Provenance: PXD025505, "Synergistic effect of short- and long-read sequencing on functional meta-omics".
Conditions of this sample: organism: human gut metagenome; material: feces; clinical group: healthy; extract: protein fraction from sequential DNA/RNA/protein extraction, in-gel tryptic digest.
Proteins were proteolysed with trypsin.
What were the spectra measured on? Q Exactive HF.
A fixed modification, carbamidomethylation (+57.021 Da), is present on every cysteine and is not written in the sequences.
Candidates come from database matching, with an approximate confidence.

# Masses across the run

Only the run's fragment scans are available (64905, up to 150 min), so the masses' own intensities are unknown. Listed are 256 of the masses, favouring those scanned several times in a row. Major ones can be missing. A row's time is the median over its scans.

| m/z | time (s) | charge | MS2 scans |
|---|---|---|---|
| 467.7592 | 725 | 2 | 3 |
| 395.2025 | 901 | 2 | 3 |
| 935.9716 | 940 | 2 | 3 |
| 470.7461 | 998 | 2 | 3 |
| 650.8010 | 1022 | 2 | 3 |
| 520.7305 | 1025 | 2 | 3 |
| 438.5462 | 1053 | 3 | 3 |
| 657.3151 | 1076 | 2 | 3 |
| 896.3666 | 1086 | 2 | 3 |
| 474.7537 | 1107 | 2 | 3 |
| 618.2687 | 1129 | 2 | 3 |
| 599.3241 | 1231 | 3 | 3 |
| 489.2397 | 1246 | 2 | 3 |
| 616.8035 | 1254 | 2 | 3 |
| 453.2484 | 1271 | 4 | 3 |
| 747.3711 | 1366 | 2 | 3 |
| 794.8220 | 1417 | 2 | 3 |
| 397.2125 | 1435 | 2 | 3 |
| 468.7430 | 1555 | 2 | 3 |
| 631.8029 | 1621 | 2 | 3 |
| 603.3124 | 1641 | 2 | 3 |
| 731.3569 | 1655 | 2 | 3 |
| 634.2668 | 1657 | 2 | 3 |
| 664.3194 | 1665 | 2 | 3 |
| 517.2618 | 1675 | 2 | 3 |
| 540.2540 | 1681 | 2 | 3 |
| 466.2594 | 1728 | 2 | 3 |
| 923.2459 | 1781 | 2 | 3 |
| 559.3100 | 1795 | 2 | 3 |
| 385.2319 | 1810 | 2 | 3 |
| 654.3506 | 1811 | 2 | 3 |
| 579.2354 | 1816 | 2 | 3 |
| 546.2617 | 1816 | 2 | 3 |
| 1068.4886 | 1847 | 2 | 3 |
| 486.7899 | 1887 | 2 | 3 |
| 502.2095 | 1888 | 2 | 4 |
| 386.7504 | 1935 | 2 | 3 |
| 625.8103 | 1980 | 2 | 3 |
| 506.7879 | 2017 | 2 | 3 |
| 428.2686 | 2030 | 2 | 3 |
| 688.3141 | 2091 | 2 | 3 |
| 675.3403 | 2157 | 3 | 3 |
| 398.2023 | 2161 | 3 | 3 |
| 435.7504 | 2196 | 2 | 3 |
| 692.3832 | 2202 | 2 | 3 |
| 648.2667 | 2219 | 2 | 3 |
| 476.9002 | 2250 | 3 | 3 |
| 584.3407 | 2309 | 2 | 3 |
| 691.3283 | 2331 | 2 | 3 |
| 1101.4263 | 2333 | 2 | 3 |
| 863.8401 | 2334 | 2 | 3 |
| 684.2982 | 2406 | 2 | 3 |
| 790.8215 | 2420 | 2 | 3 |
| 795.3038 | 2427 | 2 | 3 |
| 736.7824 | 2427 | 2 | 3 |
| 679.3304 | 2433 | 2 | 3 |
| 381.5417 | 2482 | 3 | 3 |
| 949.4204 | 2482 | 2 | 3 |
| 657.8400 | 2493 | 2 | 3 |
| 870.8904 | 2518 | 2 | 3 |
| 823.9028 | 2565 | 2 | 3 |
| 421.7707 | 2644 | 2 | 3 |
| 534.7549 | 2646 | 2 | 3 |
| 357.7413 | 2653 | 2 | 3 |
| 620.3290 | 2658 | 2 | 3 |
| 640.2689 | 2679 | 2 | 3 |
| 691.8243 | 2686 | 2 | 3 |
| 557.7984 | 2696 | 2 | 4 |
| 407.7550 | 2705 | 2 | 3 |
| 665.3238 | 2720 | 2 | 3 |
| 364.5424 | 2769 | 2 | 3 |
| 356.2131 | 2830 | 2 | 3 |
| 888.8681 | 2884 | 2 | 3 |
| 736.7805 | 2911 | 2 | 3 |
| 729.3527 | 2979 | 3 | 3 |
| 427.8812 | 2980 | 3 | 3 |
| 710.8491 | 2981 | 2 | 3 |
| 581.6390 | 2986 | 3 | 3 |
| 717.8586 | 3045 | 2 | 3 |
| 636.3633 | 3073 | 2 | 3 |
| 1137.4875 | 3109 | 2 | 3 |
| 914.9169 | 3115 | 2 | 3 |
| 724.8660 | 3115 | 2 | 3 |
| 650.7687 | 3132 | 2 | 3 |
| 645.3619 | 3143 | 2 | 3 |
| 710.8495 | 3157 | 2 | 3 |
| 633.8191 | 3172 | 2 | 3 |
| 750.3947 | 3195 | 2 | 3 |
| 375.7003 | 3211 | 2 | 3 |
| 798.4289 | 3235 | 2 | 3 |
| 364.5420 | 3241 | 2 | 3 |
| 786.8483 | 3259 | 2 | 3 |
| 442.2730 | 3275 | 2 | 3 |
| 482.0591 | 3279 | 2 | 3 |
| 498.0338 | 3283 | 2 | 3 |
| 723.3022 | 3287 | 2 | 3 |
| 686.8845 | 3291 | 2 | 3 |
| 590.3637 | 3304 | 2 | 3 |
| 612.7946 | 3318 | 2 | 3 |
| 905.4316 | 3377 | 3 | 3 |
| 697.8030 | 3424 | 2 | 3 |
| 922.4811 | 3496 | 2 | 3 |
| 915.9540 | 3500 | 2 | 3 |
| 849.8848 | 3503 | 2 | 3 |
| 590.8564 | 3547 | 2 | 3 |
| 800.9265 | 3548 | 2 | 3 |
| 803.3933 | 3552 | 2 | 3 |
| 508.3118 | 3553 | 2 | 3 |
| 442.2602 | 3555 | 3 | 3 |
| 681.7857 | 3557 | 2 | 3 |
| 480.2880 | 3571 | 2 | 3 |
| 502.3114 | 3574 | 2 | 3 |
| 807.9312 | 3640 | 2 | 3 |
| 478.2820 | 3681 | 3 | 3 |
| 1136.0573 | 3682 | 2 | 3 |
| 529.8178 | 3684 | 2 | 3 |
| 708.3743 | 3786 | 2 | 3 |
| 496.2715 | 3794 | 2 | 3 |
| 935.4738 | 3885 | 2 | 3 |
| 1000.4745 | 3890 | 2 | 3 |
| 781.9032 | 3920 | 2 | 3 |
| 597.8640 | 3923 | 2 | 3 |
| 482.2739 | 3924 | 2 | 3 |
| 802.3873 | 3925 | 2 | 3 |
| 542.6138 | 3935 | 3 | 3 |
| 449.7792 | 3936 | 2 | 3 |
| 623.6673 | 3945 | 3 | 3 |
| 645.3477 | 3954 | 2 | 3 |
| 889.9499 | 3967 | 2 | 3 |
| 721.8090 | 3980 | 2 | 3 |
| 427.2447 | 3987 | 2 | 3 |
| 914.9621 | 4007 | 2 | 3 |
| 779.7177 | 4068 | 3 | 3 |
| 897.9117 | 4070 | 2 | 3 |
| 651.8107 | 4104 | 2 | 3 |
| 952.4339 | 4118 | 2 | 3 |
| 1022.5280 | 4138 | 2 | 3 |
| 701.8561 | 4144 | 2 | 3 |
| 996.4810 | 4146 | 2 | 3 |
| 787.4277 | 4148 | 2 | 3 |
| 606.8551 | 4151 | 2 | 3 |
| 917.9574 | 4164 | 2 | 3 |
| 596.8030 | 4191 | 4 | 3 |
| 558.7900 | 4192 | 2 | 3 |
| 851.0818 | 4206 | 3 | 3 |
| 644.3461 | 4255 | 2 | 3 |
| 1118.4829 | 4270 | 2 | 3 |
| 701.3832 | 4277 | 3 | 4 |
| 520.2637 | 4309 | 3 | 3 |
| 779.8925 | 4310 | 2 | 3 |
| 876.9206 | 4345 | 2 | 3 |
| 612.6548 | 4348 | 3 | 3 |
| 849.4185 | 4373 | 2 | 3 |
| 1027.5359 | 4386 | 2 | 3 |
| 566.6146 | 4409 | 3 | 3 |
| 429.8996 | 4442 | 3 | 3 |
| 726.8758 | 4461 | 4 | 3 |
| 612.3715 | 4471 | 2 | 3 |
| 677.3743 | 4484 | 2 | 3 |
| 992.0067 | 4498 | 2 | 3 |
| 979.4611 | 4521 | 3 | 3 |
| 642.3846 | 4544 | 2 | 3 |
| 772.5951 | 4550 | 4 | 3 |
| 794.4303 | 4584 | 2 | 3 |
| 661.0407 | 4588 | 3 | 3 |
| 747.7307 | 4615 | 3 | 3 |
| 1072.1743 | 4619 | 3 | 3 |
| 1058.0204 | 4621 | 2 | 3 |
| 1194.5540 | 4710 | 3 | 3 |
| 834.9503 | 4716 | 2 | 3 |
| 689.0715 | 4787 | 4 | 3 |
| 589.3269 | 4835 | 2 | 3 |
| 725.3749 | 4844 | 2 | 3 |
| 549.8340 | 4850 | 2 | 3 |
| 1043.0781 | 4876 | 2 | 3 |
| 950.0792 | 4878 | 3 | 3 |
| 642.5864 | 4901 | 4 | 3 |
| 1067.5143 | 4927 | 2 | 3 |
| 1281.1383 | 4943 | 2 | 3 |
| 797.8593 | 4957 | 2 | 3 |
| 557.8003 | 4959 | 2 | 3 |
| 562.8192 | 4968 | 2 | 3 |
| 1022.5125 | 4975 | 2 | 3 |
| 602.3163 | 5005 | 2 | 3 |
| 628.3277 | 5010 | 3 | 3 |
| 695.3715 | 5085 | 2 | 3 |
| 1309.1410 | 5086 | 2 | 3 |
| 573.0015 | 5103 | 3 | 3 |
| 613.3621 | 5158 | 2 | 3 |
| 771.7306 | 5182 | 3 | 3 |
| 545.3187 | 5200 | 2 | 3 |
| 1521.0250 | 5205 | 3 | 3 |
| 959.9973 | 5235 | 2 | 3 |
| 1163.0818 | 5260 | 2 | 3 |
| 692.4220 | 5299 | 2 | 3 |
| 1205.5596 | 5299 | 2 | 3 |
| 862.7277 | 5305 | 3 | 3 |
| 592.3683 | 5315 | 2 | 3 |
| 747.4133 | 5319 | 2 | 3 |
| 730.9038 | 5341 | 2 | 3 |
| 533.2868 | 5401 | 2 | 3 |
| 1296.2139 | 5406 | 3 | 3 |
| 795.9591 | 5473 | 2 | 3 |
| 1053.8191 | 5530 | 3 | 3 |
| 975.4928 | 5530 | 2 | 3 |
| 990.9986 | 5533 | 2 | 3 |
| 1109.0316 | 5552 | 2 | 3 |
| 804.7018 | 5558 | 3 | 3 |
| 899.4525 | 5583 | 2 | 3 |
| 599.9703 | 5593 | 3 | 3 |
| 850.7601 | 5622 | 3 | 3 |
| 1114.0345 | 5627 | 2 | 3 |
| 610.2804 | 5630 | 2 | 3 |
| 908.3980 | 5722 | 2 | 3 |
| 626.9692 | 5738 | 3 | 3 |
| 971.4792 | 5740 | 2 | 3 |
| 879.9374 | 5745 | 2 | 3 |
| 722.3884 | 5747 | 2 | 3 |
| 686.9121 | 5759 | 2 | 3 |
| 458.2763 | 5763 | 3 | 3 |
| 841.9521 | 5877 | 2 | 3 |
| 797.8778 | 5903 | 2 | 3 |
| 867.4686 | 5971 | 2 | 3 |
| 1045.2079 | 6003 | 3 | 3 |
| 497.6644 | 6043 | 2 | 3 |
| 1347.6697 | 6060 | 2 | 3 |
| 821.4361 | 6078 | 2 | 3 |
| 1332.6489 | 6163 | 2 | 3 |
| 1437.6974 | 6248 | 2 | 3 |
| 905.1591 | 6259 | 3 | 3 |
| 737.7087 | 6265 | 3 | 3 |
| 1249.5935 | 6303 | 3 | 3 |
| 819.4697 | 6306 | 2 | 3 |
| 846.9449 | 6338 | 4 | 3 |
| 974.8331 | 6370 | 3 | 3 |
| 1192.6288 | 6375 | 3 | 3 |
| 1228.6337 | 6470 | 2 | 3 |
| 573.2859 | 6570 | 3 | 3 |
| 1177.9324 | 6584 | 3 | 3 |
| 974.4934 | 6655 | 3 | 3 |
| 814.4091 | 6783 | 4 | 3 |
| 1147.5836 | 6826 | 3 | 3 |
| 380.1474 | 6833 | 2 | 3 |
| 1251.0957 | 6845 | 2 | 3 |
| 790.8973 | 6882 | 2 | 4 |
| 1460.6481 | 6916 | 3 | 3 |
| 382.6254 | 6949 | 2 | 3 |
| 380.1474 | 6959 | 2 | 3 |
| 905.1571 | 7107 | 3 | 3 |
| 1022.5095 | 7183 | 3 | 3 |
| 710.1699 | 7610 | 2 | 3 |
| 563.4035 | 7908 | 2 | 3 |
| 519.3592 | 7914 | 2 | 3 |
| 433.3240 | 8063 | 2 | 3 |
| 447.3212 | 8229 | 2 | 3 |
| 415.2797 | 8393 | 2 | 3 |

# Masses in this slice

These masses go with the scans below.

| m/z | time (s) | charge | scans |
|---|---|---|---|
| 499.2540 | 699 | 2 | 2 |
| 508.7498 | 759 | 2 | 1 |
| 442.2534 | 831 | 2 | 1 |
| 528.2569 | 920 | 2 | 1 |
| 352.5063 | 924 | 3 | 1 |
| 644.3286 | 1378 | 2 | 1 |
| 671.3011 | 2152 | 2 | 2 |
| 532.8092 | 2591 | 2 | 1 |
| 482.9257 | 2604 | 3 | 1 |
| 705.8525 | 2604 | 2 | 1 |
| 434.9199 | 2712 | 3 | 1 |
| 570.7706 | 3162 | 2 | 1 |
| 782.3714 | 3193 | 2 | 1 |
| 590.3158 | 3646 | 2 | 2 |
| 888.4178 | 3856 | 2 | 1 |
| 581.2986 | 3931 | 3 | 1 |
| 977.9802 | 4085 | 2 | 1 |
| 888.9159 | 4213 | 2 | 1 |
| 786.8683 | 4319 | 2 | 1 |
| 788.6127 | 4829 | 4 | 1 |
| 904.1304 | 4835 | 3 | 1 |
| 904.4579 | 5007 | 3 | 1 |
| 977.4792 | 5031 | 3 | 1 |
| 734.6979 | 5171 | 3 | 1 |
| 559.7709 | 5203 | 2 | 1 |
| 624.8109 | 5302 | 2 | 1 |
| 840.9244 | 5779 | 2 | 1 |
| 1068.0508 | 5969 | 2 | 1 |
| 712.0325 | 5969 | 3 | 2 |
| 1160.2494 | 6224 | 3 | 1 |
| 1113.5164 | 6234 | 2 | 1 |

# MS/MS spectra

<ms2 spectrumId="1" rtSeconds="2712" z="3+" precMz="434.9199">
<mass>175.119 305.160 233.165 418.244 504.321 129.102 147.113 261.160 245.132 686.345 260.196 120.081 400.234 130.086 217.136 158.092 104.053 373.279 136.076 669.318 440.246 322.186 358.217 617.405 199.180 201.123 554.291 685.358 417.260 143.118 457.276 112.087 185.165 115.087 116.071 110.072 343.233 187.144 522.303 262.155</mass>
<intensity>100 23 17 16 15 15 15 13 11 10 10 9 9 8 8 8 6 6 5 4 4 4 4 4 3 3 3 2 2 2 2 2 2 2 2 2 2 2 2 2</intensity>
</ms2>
Peptide call: KTLNNDIMLIK, secure
Assigned peaks: immonium M (104.053), y(1)-H2O (129.102), y(1)-NH3 (130.086), y(1) (147.113), y(3)++ (187.144), y(2) (260.196), b(3) (343.233), int(IML) (358.217), y(3) (373.279), b(4)-NH3 (440.246), b(4) (457.276), y(4) (504.321), b(5)-NH3 (554.291), y(5) (617.405), b(6)-NH3 (669.318), b(6) (686.345)

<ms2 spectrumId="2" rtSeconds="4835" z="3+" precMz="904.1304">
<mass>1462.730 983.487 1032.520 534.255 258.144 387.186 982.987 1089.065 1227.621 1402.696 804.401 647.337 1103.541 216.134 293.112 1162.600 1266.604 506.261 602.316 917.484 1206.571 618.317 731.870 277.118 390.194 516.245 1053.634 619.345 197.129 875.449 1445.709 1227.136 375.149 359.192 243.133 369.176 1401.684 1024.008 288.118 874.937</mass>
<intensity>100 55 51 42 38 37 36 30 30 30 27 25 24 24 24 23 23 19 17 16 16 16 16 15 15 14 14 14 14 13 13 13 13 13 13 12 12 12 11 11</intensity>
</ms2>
Peptide call: SGIEFIVSEASKPVYGEIWNNKDK, secure
Assigned peaks: int(PV) (197.129), int(SK) (216.134), int(IE) (243.133), b(3) (258.144), int(EF) (277.118), int(SEA) (288.118), a(4) (359.192), b(4)-H2O (369.176), int(SEAS) (375.149), b(4) (387.186), a(5) (506.261), b(5)-H2O (516.245), b(5) (534.255), y(5) (618.317), a(6) (619.345), b(6) (647.337), y(12)++ (731.870), y(6) (804.401), y(15)++ (874.937), y(7) (917.484), y(17)++ (982.987), y(17)++ M+1 (983.487), y(18)-NH3++ (1024.008), y(18)++ (1032.520), y(19)++ (1089.065), y(9) (1103.541), y(20)++ (1162.600), y(21)++ (1227.136), y(10) (1266.604), y(12)-NH3 (1445.709), y(12) (1462.730)

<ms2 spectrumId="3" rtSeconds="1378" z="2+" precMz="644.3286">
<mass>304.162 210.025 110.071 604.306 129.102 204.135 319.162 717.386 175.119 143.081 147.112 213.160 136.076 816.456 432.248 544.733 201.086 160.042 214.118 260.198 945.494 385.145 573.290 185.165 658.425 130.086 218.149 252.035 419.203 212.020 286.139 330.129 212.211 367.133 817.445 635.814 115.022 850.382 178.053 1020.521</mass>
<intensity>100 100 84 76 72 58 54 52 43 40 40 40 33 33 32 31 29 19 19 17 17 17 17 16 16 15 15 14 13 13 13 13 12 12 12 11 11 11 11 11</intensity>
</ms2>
Peptide call: AAAEEVLGKDER, secure
Assigned peaks: b(2) (143.081), y(1) (175.119), b(3) (214.118), y(2) (304.162), int(AEE) (330.129), y(10)++ (573.290), y(5) (604.306), p-NH3++ (635.814), y(6) (717.386), y(7) (816.456), y(8) (945.494)

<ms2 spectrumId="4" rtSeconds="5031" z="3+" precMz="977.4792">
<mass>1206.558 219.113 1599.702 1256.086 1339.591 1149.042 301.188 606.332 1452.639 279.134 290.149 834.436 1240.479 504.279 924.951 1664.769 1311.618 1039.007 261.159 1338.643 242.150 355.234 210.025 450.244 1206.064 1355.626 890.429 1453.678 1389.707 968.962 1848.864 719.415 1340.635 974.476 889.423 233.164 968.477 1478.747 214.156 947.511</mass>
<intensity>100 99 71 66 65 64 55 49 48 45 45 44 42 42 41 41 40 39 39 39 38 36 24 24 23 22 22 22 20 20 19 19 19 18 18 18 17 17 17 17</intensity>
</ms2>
Peptide call: AFAQVDGYEVALCDIKQ(+0.98)EWAEGGKDK picked at isotope +2, probable
Assigned peaks: b(2) (219.113), b(3) (290.149), y(5) (504.279), y(15)++ (889.423), y(8) (890.429), y(16)++ (924.951), y(17)++ (974.476), y(18)++ (1039.007), y(20)++ (1149.042), y(21)++ (1206.558), y(22)++ (1256.086), y(23)-NH3++ (1311.618), y(24)++ (1355.626), y(12) (1389.707), y(14) (1664.769), y(16) (1848.864)

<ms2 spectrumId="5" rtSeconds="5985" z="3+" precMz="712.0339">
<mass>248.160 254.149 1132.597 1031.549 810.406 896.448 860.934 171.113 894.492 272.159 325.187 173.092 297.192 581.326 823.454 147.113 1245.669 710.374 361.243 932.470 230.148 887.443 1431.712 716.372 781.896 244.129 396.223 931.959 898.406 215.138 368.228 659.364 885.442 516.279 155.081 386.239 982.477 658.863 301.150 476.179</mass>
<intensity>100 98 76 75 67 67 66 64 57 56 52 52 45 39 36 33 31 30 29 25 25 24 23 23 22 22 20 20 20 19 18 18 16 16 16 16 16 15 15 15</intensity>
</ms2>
Peptide call: GLTAATGMDALTHAIEGYITK, secure
Assigned peaks: y(1) (147.113), int(TA-H2O) (155.081), b(2) (171.113), int(TA) (173.092), int(LT) (215.138), y(2)-H2O (230.148), int(TAA) (244.129), y(2) (248.160), b(3)-H2O (254.149), b(3) (272.159), int(AATG) (301.150), b(4)-H2O (325.187), y(3) (361.243), b(5)-H2O (396.223), y(9)++ (516.279), y(5) (581.326), y(12)++ (658.863), y(12)++ M+1 (659.364), y(6) (710.374), y(13)++ (716.372), y(14)++ (781.896), y(15)++ (810.406), y(7) (823.454), y(16)++ (860.934), y(8) (894.492), y(17)++ (896.448), y(18)++ (931.959), y(9) (1031.549), y(10) (1132.597)

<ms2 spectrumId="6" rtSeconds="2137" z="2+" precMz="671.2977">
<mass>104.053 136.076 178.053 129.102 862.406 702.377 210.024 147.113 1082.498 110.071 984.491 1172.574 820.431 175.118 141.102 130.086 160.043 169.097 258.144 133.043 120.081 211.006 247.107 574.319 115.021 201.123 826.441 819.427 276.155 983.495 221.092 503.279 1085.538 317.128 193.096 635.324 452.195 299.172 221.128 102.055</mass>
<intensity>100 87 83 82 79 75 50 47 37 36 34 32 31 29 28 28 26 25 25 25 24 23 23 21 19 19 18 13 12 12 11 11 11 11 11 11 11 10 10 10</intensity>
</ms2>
Peptide call: AGMGYCGAANIEK, secure
Assigned peaks: immonium E (102.055), immonium M (104.053), y(1)-H2O (129.102), y(1)-NH3 (130.086), immonium C(cam) (133.043), immonium Y (136.076), y(1) (147.113), int(GY-CO) (193.096), int(GY) (221.092), y(2)-H2O (258.144), y(2) (276.155), int(ANI) (299.172), b(4) (317.128), y(4) (503.279), y(5) (574.319), y(7) (702.377), y(8) (862.406), y(10) (1082.498)

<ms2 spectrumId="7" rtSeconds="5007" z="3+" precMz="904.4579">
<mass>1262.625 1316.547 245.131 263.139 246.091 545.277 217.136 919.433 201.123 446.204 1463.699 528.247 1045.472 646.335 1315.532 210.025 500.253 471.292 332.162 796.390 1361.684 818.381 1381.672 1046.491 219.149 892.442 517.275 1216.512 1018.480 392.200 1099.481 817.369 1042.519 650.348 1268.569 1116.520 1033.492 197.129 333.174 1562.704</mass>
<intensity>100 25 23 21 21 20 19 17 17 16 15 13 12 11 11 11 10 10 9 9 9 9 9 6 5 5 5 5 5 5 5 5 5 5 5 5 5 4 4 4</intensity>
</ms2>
Peptide call: SGIEFIVSEASKPVYGEIWNN(+0.98)KDK, outside chance / SGIEFIVSEASKPVYGEIWN(+0.98)NKDK, outside chance
Positional isomers that this scan does not fully resolve.
Assigned peaks (best match): y(12) (1463.699)

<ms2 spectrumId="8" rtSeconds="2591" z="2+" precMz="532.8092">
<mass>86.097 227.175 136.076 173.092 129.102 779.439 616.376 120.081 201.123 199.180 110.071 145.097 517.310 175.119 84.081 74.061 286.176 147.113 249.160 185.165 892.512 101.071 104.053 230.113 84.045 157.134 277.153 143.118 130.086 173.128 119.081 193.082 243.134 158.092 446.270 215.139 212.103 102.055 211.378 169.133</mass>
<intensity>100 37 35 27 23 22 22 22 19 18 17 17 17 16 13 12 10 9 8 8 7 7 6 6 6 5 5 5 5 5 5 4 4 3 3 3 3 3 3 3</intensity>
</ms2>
Peptide call: TALYVATVAR, secure
Assigned peaks: a(1) (74.061), immonium L/I (86.097), immonium Y (136.076), a(2) (145.097), y(1)-NH3 (158.092), b(2) (173.092), int(TV-CO) (173.128), y(1) (175.119), int(TV) (201.123), int(LY-CO) (249.160), int(LY) (277.153), b(3) (286.176), y(4) (446.270), y(5) (517.310), y(6) (616.376), y(7) (779.439)

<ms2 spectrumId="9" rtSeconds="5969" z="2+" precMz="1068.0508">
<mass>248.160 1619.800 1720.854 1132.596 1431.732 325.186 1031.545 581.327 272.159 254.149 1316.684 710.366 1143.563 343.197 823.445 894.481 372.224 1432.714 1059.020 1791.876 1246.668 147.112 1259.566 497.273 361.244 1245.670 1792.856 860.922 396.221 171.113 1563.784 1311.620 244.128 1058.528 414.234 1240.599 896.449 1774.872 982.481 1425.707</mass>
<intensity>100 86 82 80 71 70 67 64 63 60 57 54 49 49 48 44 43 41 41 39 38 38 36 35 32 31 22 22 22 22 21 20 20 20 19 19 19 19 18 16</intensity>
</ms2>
Peptide call: GLTAATGMDALTHAIEGYITK picked at isotope +1, secure
Assigned peaks: y(1) (147.112), b(2) (171.113), int(TAA) (244.128), y(2) (248.160), b(3)-H2O (254.149), b(3) (272.159), b(4)-H2O (325.186), b(4) (343.197), y(3) (361.244), b(5)-H2O (396.221), b(5) (414.234), b(6)-H2O (497.273), y(5) (581.327), y(6) (710.366), y(7) (823.445), y(16)++ (860.922), y(8) (894.481), y(17)++ (896.449), y(19)++ (982.481), y(9) (1031.545), p-H2O++ (1058.528), p-NH3++ (1059.020), y(10) (1132.596), b(13) (1240.599), y(11) (1245.670), y(11) M+1 (1246.668), b(14) (1311.620), y(13) (1431.732), y(15) (1619.800), y(16) (1720.854), y(17)-NH3 (1774.872), y(17) (1791.876)

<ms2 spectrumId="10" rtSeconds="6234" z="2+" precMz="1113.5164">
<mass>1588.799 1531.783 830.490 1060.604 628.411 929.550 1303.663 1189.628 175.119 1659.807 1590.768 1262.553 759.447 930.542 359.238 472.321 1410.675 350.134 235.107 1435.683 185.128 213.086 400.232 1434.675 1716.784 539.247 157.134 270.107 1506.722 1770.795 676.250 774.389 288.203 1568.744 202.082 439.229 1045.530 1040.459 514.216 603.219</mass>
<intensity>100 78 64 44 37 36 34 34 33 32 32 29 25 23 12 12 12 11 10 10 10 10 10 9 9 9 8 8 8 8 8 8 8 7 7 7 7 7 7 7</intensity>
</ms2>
Peptide call: SDFSEAGPMNEMVAMGVLAIR picked at isotope +1, probable
Assigned peaks: int(LA-CO) (157.134), y(1) (175.119), int(LA) (185.128), int(FS) (235.107), y(2) (288.203), b(3) (350.134), y(3) (359.238), y(4) (472.321), y(6) (628.411), b(7)-H2O (676.250), y(7) (759.447), y(8) (830.490), y(9) (929.550), y(10) (1060.604), y(11) (1189.628), y(12) (1303.663), y(14) (1531.783), y(15) (1588.799), y(16) (1659.807)

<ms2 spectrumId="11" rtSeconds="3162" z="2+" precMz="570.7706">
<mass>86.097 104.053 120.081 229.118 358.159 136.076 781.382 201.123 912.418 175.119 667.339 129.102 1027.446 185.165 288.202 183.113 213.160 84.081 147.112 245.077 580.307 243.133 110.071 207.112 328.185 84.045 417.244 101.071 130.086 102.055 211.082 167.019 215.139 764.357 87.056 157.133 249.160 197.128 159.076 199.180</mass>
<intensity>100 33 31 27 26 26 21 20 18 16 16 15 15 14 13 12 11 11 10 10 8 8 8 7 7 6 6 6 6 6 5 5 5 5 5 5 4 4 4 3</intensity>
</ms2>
Peptide call: LDMNSYELR, secure
Assigned peaks: immonium E-H2O (84.045), immonium L/I (86.097), immonium N (87.056), immonium E (102.055), immonium M (104.053), immonium Y (136.076), y(1) (175.119), a(2) (201.123), int(EL-CO) (215.139), b(2) (229.118), int(EL) (243.133), y(2) (288.202), y(3) (417.244), y(4) (580.307), y(5) (667.339), y(6)-NH3 (764.357), y(6) (781.382), y(7) (912.418), y(8) (1027.446)

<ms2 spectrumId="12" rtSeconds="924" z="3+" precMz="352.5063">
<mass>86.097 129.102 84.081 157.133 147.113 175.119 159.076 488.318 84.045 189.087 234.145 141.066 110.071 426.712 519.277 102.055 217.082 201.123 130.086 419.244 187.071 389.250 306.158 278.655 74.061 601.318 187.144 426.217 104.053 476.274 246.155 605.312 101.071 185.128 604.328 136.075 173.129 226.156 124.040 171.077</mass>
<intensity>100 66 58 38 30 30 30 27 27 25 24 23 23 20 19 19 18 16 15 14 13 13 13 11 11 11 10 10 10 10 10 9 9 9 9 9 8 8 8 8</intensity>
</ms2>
Peptide call: GEQANHLMR, secure
Assigned peaks: immonium E-H2O (84.045), immonium L/I (86.097), immonium Q (101.071), immonium E (102.055), immonium M (104.053), immonium H (110.071), a(2) (159.076), y(1) (175.119), b(2) (187.071), y(4)++ (278.655), y(2) (306.158), y(3) (419.244), y(7)-NH3++ (426.712)

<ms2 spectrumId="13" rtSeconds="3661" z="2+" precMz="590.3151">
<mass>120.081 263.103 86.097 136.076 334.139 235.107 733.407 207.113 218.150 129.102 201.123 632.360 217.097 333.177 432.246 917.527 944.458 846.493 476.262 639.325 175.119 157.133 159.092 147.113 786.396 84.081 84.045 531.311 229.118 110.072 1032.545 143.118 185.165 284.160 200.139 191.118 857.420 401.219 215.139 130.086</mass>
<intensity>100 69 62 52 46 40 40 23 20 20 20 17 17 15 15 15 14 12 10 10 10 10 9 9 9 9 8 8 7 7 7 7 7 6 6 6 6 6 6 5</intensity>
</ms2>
Peptide call: FDALTTVVDAK, secure
Assigned peaks: immonium K-NH3 (84.081), immonium L/I (86.097), immonium F (120.081), y(1)-H2O (129.102), y(1)-NH3 (130.086), y(1) (147.113), y(2)-H2O (200.139), y(2)-NH3 (201.123), int(LT) (215.139), y(2) (218.150), a(2) (235.107), b(2) (263.103), y(3) (333.177), b(3) (334.139), y(4) (432.246), y(5) (531.311), y(6) (632.360), y(7) (733.407), y(8) (846.493), y(9) (917.527), b(9)-H2O (944.458), y(10) (1032.545)

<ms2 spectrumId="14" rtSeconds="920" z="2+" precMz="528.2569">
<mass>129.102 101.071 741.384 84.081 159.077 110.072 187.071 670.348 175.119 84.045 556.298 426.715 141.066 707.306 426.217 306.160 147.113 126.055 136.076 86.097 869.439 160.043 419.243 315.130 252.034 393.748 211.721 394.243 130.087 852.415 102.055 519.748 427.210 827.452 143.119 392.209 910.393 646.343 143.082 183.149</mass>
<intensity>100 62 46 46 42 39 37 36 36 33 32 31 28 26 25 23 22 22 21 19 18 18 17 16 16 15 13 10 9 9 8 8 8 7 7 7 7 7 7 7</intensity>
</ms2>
Same neutral mass as scan 12, in a different charge state and at about the same time. The peaks in common include scan 12's b(2), y(1), y(2) and y(3).
Peptide call: GEQANHLMR, secure
Assigned peaks: immonium E-H2O (84.045), immonium L/I (86.097), immonium Q (101.071), immonium E (102.055), immonium H (110.072), a(2) (159.077), y(1) (175.119), b(2) (187.071), y(2) (306.160), b(3) (315.130), y(3) (419.243), y(7)-NH3++ (426.715), p-NH3++ (519.748), y(4) (556.298), y(5) (670.348), y(6) (741.384), y(7)-NH3 (852.415), y(7) (869.439)

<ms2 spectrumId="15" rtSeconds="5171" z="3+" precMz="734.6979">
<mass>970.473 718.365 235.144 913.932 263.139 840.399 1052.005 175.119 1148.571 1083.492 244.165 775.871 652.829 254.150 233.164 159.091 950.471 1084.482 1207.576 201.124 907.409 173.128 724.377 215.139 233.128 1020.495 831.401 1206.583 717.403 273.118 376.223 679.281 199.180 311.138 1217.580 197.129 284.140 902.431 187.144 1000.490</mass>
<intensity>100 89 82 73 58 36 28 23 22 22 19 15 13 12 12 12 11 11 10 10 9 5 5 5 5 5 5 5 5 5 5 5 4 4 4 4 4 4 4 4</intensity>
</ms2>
Peptide call: VYLFEDMRPTPEMSFAIR, secure
Assigned peaks: y(1) (175.119), a(2) (235.144), b(2) (263.139), b(3) (376.223), y(12)++ (718.365), y(6) (724.377), y(13)++ (775.871), y(14)-H2O++ (831.401), y(14)++ (840.399), y(15)++ (913.932), y(8) (950.471), y(16)++ (970.473), y(17)++ (1052.005), y(10) (1148.571)

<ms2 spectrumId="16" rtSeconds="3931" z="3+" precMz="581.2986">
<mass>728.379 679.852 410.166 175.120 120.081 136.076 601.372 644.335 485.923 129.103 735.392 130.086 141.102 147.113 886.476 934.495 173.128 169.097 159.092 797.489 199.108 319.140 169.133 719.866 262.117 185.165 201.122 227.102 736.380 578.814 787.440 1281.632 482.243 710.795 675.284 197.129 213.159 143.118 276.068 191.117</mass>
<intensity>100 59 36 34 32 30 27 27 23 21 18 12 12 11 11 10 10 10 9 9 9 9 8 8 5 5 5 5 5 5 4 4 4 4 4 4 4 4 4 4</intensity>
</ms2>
Peptide call: GDIPAMNRPSWILDR picked at isotope +1, probable
Assigned peaks: int(PA-CO) (141.102), immonium W (159.092), int(PA) (169.097), y(1) (175.120), y(12)+++ (485.923), y(9)++ (578.814), y(10)++ (644.335), y(11)++ (679.852), y(12)-NH3++ (719.866), y(12)++ (728.379), y(7) (886.476)

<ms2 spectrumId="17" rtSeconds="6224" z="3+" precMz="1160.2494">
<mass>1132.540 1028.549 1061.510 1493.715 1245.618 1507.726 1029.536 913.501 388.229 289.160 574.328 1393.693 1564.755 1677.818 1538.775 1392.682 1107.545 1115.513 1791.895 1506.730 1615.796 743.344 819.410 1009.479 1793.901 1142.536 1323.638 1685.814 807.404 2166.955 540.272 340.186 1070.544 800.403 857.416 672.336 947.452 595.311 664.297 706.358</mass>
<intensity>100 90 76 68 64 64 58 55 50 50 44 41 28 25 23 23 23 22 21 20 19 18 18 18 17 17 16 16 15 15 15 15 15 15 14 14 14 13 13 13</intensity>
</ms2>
Peptide call: KPAQDLFIDPLEGNFDGLNFLANQNMSVVNR picked at isotope +2, uncertain / KPAQDLFIDPLEGNFDGLN(+0.98)FLANQNMSVVNR picked at isotope +1, outside chance
Either deamidation, or the instrument picked a heavier isotope.
Assigned peaks (best match): y(2) (289.160), int(PLE) (340.186), y(3) (388.229), b(5) (540.272), y(5) (574.328), int(PAQDLF) (672.336), y(7) (819.410), b(8) (913.501), y(8) (947.452), b(9) (1028.549), y(9) (1061.510), b(20)-H2O++ (1107.545), y(10)-NH3 (1115.513), y(10) (1132.540), y(11) (1245.618), y(12) (1392.682), y(12) M+1 (1393.693), y(13) (1506.730), y(13) M+1 (1507.726), b(14) (1538.775), b(15) (1685.814), y(16) (1791.895)

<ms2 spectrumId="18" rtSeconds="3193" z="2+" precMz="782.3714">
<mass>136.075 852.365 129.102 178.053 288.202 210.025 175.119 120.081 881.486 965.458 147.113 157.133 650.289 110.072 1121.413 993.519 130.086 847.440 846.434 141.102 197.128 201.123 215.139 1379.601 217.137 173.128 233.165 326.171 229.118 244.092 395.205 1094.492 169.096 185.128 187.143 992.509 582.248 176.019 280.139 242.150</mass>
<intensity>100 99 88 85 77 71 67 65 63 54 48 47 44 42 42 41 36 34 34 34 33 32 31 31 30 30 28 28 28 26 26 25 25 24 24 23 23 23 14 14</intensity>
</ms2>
Peptide call: ALGGGNELAMSCDIR, secure
Assigned peaks: a(2) (157.133), y(1) (175.119), b(2) (185.128), b(3) (242.150), y(2) (288.202), b(7)-NH3 (582.248), y(5) (650.289), y(7) (852.365), y(8) (965.458), y(9) (1094.492), y(13) (1379.601)

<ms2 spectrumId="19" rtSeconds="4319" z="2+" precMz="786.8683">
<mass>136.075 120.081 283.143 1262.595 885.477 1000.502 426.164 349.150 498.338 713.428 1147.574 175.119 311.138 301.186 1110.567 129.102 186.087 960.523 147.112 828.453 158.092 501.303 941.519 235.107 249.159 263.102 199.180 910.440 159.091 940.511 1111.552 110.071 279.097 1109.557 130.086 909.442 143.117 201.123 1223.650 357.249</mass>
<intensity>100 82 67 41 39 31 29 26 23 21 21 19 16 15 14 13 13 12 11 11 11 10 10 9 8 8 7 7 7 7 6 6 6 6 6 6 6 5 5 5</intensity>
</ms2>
Peptide call: FYDFDGDNTPIIR, secure
Assigned peaks: immonium F (120.081), immonium Y (136.075), y(1)-NH3 (158.092), y(1) (175.119), int(DF-CO) (235.107), int(DF) (263.102), int(YD) (279.097), a(2) (283.143), b(2) (311.138), b(3) (426.164), y(4) (498.338), y(6) (713.428), y(7) (828.453), y(8) (885.477), y(9) (1000.502), y(10) (1147.574), y(11) (1262.595)

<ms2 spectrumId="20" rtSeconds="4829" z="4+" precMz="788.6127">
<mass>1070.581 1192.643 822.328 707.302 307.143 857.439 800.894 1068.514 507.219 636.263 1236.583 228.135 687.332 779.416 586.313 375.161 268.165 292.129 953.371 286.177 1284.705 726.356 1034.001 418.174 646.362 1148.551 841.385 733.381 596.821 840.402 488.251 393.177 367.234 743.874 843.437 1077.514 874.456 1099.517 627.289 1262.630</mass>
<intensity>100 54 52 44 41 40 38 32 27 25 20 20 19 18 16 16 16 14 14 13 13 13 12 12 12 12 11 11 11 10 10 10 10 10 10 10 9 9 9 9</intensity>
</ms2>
Peptide call: NLFDHVNIDPAHINLPDGTNMDAEAECK picked at isotope +1, probable
Assigned peaks: b(2) (228.135), y(2) (307.143), y(3)-H2O (418.174), y(4) (507.219), b(5) (627.289), y(5) (636.263), int(PAHINL) (646.362), b(12)++ (687.332), y(6) (707.302), b(6) (726.356), b(13)++ (743.874), b(14)++ (800.894), y(7) (822.328), b(7) (840.402), b(15)++ (857.439), y(8) (953.371), b(19)-NH3++ (1034.001), b(9) (1068.514), b(10)-NH3 (1148.551), b(11) (1236.583)

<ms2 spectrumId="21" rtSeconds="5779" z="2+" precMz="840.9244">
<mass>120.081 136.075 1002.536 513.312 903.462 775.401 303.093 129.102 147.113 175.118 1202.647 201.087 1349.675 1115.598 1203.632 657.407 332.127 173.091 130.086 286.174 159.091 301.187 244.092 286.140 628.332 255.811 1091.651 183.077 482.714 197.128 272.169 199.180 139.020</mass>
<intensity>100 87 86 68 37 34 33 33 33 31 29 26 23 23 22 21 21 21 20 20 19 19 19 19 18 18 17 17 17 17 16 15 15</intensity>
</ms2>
Peptide call: EAMFSIVQFDLPGAR, secure
Assigned peaks: immonium F (120.081), a(2) (173.091), y(1) (175.118), b(2)-H2O (183.077), b(2) (201.087), b(3) (332.127), y(5) (513.312), y(6) (628.332), y(7) (775.401), y(8) (903.462), y(9) (1002.536), y(11) (1202.647)

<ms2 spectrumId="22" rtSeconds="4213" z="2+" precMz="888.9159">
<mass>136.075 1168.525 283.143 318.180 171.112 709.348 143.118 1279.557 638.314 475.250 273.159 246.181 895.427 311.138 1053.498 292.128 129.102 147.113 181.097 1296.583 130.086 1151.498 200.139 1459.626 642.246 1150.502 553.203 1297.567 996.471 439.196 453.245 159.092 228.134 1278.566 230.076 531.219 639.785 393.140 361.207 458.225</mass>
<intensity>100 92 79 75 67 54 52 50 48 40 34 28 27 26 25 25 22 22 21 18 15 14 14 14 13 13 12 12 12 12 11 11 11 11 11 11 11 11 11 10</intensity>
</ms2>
Peptide call: AVFYQN(+0.98)GTWAYNDVK, secure
Assigned peaks: y(1)-H2O (129.102), y(1)-NH3 (130.086), immonium Y (136.075), a(2) (143.118), y(1) (147.113), immonium W (159.092), b(2) (171.112), int(ND) (230.076), y(2) (246.181), int(FY-CO) (283.143), int(YQ) (292.128), int(FY) (311.138), b(3) (318.180), y(3) (361.207), int(YND) (393.140), int(FYQ) (439.196), y(4)-NH3 (458.225), y(4) (475.250), y(5) (638.314), y(11)-H2O++ (639.785), y(6) (709.348), y(7) (895.427), y(8) (996.471), y(9) (1053.498), y(10)-H2O (1150.502), y(10)-NH3 (1151.498), y(10) (1168.525), y(11)-H2O (1278.566), y(11)-NH3 (1279.557), y(11) (1296.583)

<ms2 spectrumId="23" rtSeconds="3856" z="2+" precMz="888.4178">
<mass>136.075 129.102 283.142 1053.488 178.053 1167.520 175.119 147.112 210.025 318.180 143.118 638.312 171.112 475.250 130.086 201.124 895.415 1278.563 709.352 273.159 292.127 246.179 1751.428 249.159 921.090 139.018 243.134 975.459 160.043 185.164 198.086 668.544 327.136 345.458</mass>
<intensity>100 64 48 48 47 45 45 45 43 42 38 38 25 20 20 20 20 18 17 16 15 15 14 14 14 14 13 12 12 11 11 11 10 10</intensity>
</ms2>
Against scan 22, this peptide measures about 1.00 Da lighter. The peaks in common include scan 22's b(3), y(1), y(2), y(4), y(5), y(6), y(7) and y(9). Shifted by that mass: scan 22's y(10) to 1167.520.
Peptide call: AVFYQNGTWAYNDVK, probable
Assigned peaks: y(1)-H2O (129.102), y(1)-NH3 (130.086), immonium Y (136.075), a(2) (143.118), y(1) (147.112), b(2) (171.112), y(2) (246.179), int(YQ) (292.127), b(3) (318.180), y(4) (475.250), y(5) (638.312), y(6) (709.352), y(7) (895.415), y(9) (1053.488), y(10) (1167.520), y(11)-NH3 (1278.563)

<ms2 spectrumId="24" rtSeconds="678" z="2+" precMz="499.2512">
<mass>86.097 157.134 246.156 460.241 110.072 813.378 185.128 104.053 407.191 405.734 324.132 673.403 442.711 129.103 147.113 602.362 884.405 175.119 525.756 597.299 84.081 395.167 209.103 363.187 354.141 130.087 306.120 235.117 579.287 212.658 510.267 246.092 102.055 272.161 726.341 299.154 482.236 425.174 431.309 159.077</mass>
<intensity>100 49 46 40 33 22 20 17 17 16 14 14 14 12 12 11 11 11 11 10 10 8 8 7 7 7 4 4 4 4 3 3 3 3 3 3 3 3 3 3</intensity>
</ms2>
Peptide call: LASEHPSEK, secure
Assigned peaks: immonium K-NH3 (84.081), immonium L/I (86.097), immonium E (102.055), immonium H (110.072), y(1)-H2O (129.103), y(1)-NH3 (130.087), y(1) (147.113), a(2) (157.134), int(AS) (159.077), b(2) (185.128), int(HP) (235.117), b(3) (272.161), y(5)++ (299.154), int(SEH) (354.141), y(3) (363.187), y(7)++ (407.191), y(8)++ (442.711), y(4) (460.241), y(5)-H2O (579.287), y(5) (597.299), y(6) (726.341), y(7) (813.378), y(8) (884.405)
Probable co-eluting peptide: GEHALKDAR, charge 2, m/z 498.76; its peaks: y(1) (175.119), y(2) (246.156), b(3) (324.132), b(4) (395.167), y(5) (602.362), y(6) (673.403)

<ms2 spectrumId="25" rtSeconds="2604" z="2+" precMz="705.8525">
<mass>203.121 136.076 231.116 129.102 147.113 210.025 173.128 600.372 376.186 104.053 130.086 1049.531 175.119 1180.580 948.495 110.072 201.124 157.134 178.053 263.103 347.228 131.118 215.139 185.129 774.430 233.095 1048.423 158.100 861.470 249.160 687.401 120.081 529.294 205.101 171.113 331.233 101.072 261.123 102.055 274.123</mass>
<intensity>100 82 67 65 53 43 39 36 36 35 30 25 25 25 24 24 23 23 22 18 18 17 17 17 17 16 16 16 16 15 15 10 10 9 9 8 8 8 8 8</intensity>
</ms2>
Peptide call: MVMTSSSSPGVSLK, secure
Assigned peaks: immonium M (104.053), y(1)-H2O (129.102), y(1)-NH3 (130.086), y(1) (147.113), int(SL-CO) (173.128), int(SL) (201.124), a(2) (203.121), int(MT-CO) (205.101), b(2) (231.116), int(MT) (233.095), y(3) (347.228), y(6) (600.372), y(7) (687.401), y(8) (774.430), y(9) (861.470), y(10) (948.495), y(11) (1049.531), y(12) (1180.580)

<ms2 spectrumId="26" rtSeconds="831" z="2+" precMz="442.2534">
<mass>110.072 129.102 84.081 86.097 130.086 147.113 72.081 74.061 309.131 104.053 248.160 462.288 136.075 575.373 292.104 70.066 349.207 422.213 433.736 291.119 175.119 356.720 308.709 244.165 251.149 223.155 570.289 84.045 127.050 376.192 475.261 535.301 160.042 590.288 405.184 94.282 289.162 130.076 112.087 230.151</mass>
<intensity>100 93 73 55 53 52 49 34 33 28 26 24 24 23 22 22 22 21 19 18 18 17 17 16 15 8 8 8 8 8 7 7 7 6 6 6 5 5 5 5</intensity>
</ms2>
Peptide call: GNHIITTK, secure
Assigned peaks: immonium T (74.061), immonium K-NH3 (84.081), immonium L/I (86.097), immonium H (110.072), y(1)-H2O (129.102), y(1)-NH3 (130.086), y(1) (147.113), int(HI-CO) (223.155), y(2)-H2O (230.151), y(2) (248.160), int(HI) (251.149), b(3)-H2O (291.119), b(3)-NH3 (292.104), b(3) (309.131), y(3) (349.207), y(6)++ (356.720), b(4)-NH3 (405.184), b(4) (422.213), p-NH3++ (433.736), y(4) (462.288), b(5) (535.301), y(5) (575.373)

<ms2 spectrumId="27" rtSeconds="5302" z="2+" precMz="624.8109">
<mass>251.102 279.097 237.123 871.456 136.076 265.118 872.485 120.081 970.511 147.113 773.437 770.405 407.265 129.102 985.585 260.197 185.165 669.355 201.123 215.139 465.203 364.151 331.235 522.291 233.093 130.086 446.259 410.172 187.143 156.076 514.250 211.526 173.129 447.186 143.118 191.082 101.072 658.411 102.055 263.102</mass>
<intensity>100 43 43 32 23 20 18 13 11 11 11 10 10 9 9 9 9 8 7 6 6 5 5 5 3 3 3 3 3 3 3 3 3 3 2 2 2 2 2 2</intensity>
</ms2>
Peptide call: DYVTTFDFLK, secure
Assigned peaks: immonium F (120.081), y(1)-H2O (129.102), y(1)-NH3 (130.086), immonium Y (136.076), y(1) (147.113), int(VT-CO) (173.129), int(VT) (201.123), a(2) (251.102), y(2) (260.197), int(FD) (263.102), b(2) (279.097), int(TFD) (364.151), y(3) (407.265), int(FDF) (410.172), y(4) (522.291), y(5) (669.355), y(6) (770.405), y(7) (871.456)
Probable co-eluting peptide: TYIVDVIDAIK, charge 2, m/z 625.36; its peaks: b(2) (265.118), y(3) (331.235), y(4) (446.259), y(6) (658.411), y(7) (773.437)

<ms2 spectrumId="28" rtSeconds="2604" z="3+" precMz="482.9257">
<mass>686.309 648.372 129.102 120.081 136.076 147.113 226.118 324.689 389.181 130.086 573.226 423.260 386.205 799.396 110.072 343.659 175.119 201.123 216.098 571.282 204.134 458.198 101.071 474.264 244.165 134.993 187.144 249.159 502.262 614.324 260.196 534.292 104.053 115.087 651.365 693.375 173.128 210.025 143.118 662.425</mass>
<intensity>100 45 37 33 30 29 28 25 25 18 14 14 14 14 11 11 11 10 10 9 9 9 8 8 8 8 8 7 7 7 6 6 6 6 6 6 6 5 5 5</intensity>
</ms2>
Peptide call: LDRGEDLPQYIK, secure
Assigned peaks: immonium Q (101.071), y(1)-H2O (129.102), y(1)-NH3 (130.086), immonium Y (136.076), y(1) (147.113), a(2) (201.123), int(PQ) (226.118), y(2) (260.196), y(5)++ (324.689), b(6)++ (343.659), int(PQY) (389.181), y(3) (423.260), int(DRGE) (458.198), int(LPQY) (502.262), y(4)-NH3 (534.292), b(5) (571.282), y(5) (648.372), b(6) (686.309), b(7) (799.396)

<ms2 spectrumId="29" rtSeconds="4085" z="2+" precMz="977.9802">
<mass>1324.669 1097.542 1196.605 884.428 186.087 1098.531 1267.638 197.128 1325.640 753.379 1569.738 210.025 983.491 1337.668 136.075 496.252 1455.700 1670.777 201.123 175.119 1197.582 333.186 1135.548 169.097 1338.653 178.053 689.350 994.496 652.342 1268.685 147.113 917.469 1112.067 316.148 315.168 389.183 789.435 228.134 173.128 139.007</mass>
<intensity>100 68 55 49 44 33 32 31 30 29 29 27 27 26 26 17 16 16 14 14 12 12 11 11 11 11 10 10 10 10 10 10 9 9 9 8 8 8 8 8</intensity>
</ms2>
Peptide call: GQVTNMGAVNVMTGVYTGR, secure
Assigned peaks: immonium Y (136.075), int(VT-CO) (173.128), y(1) (175.119), b(2) (186.087), int(VT) (201.123), int(QV) (228.134), int(VTN) (315.168), y(3) (333.186), int(VMTG) (389.183), y(4) (496.252), y(6) (652.342), y(7) (753.379), y(8) (884.428), y(9) (983.491), y(10) (1097.542), y(11) (1196.605), y(12) (1267.638), y(13) (1324.669), y(14) (1455.700), y(15) (1569.738), y(16) (1670.777)

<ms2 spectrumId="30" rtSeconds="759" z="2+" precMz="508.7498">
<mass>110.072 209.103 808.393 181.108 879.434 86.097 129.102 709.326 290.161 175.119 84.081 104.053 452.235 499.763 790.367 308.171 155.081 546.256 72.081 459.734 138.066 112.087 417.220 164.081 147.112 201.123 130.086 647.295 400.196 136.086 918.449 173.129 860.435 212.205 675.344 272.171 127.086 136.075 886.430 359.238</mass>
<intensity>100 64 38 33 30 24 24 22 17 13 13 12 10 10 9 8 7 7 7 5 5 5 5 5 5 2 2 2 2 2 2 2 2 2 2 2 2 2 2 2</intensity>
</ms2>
Peptide call: HAVYENQR, secure
Assigned peaks: immonium V (72.081), immonium H (110.072), immonium R-NH3 (112.087), immonium Y (136.075), y(1) (175.119), a(2) (181.108), b(2) (209.103), b(3)-H2O (290.161), b(3) (308.171), y(3)-NH3 (400.196), y(3) (417.220), y(4) (546.256), y(5) (709.326), y(6) (808.393), y(7) (879.434)

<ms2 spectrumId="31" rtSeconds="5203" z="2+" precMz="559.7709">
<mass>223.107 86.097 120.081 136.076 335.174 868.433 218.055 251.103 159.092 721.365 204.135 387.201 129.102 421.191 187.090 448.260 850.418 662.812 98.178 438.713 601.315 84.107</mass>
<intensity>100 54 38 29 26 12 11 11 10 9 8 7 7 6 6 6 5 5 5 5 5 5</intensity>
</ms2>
Peptide call: SYFSWLMGK, secure
Assigned peaks: immonium L/I (86.097), immonium F (120.081), y(1)-H2O (129.102), immonium Y (136.076), immonium W (159.092), y(2) (204.135), a(2) (223.107), b(2) (251.103), y(3) (335.174), int(SWL) (387.201), y(4) (448.260), y(6) (721.365), y(7)-H2O (850.418), y(7) (868.433)

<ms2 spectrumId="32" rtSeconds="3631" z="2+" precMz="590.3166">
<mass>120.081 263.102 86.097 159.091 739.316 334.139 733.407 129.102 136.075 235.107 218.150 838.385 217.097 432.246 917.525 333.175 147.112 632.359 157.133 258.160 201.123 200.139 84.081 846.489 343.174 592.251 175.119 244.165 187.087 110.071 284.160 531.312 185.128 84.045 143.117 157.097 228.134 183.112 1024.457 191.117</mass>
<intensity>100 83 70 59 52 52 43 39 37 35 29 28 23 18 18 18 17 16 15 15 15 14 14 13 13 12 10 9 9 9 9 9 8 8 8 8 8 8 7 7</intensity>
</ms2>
Same precursor as scan 13. The peaks in common include scan 13's y(2), y(3), y(4), y(5), y(6), y(7), y(8) and y(9).
Peptide call: FDALTTVVDAK, secure
Assigned peaks: immonium K-NH3 (84.081), immonium L/I (86.097), immonium F (120.081), y(1)-H2O (129.102), y(1) (147.112), int(AL-CO) (157.133), int(AL) (185.128), y(2)-H2O (200.139), y(2)-NH3 (201.123), y(2) (218.150), a(2) (235.107), b(2) (263.102), y(3) (333.175), b(3) (334.139), y(4) (432.246), y(5) (531.312), y(6) (632.359), y(7) (733.407), y(8) (846.489), y(9) (917.525)

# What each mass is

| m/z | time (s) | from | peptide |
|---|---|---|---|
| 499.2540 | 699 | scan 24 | LASEHPSEK |
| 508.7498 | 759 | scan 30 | HAVYENQR |
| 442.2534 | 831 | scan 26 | GNHIITTK |
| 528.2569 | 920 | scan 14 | GEQANHLMR |
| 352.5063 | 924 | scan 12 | GEQANHLMR |
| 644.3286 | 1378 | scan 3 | AAAEEVLGKDER |
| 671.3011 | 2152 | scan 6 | AGMGYCGAANIEK |
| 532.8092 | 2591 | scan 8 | TALYVATVAR |
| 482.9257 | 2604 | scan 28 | LDRGEDLPQYIK |
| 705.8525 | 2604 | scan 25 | MVMTSSSSPGVSLK |
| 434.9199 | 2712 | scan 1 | KTLNNDIMLIK |
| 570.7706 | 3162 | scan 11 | LDMNSYELR |
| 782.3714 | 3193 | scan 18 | ALGGGNELAMSCDIR |
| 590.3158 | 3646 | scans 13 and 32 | FDALTTVVDAK |
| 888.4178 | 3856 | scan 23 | AVFYQNGTWAYNDVK |
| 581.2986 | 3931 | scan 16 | GDIPAMNRPSWILDR picked at isotope +1 |
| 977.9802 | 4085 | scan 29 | GQVTNMGAVNVMTGVYTGR |
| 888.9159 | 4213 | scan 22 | AVFYQN(+0.98)GTWAYNDVK |
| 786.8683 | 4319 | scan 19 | FYDFDGDNTPIIR |
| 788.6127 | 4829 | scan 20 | NLFDHVNIDPAHINLPDGTNMDAEAECK picked at isotope +1 |
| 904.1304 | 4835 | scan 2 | SGIEFIVSEASKPVYGEIWNNKDK |
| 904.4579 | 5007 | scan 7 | SGIEFIVSEASKPVYGEIWNN(+0.98)KDK (only a guess) |
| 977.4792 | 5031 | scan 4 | AFAQVDGYEVALCDIKQ(+0.98)EWAEGGKDK picked at isotope +2 |
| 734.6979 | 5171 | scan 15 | VYLFEDMRPTPEMSFAIR |
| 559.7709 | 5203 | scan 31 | SYFSWLMGK |
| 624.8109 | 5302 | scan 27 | DYVTTFDFLK |
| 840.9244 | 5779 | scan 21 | EAMFSIVQFDLPGAR |
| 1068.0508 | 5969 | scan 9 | GLTAATGMDALTHAIEGYITK picked at isotope +1 |
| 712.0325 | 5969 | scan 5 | GLTAATGMDALTHAIEGYITK |
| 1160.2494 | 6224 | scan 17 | KPAQDLFIDPLEGNFDGLNFLANQNMSVVNR picked at isotope +2 (uncertain) |
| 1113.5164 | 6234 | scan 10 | SDFSEAGPMNEMVAMGVLAIR picked at isotope +1 |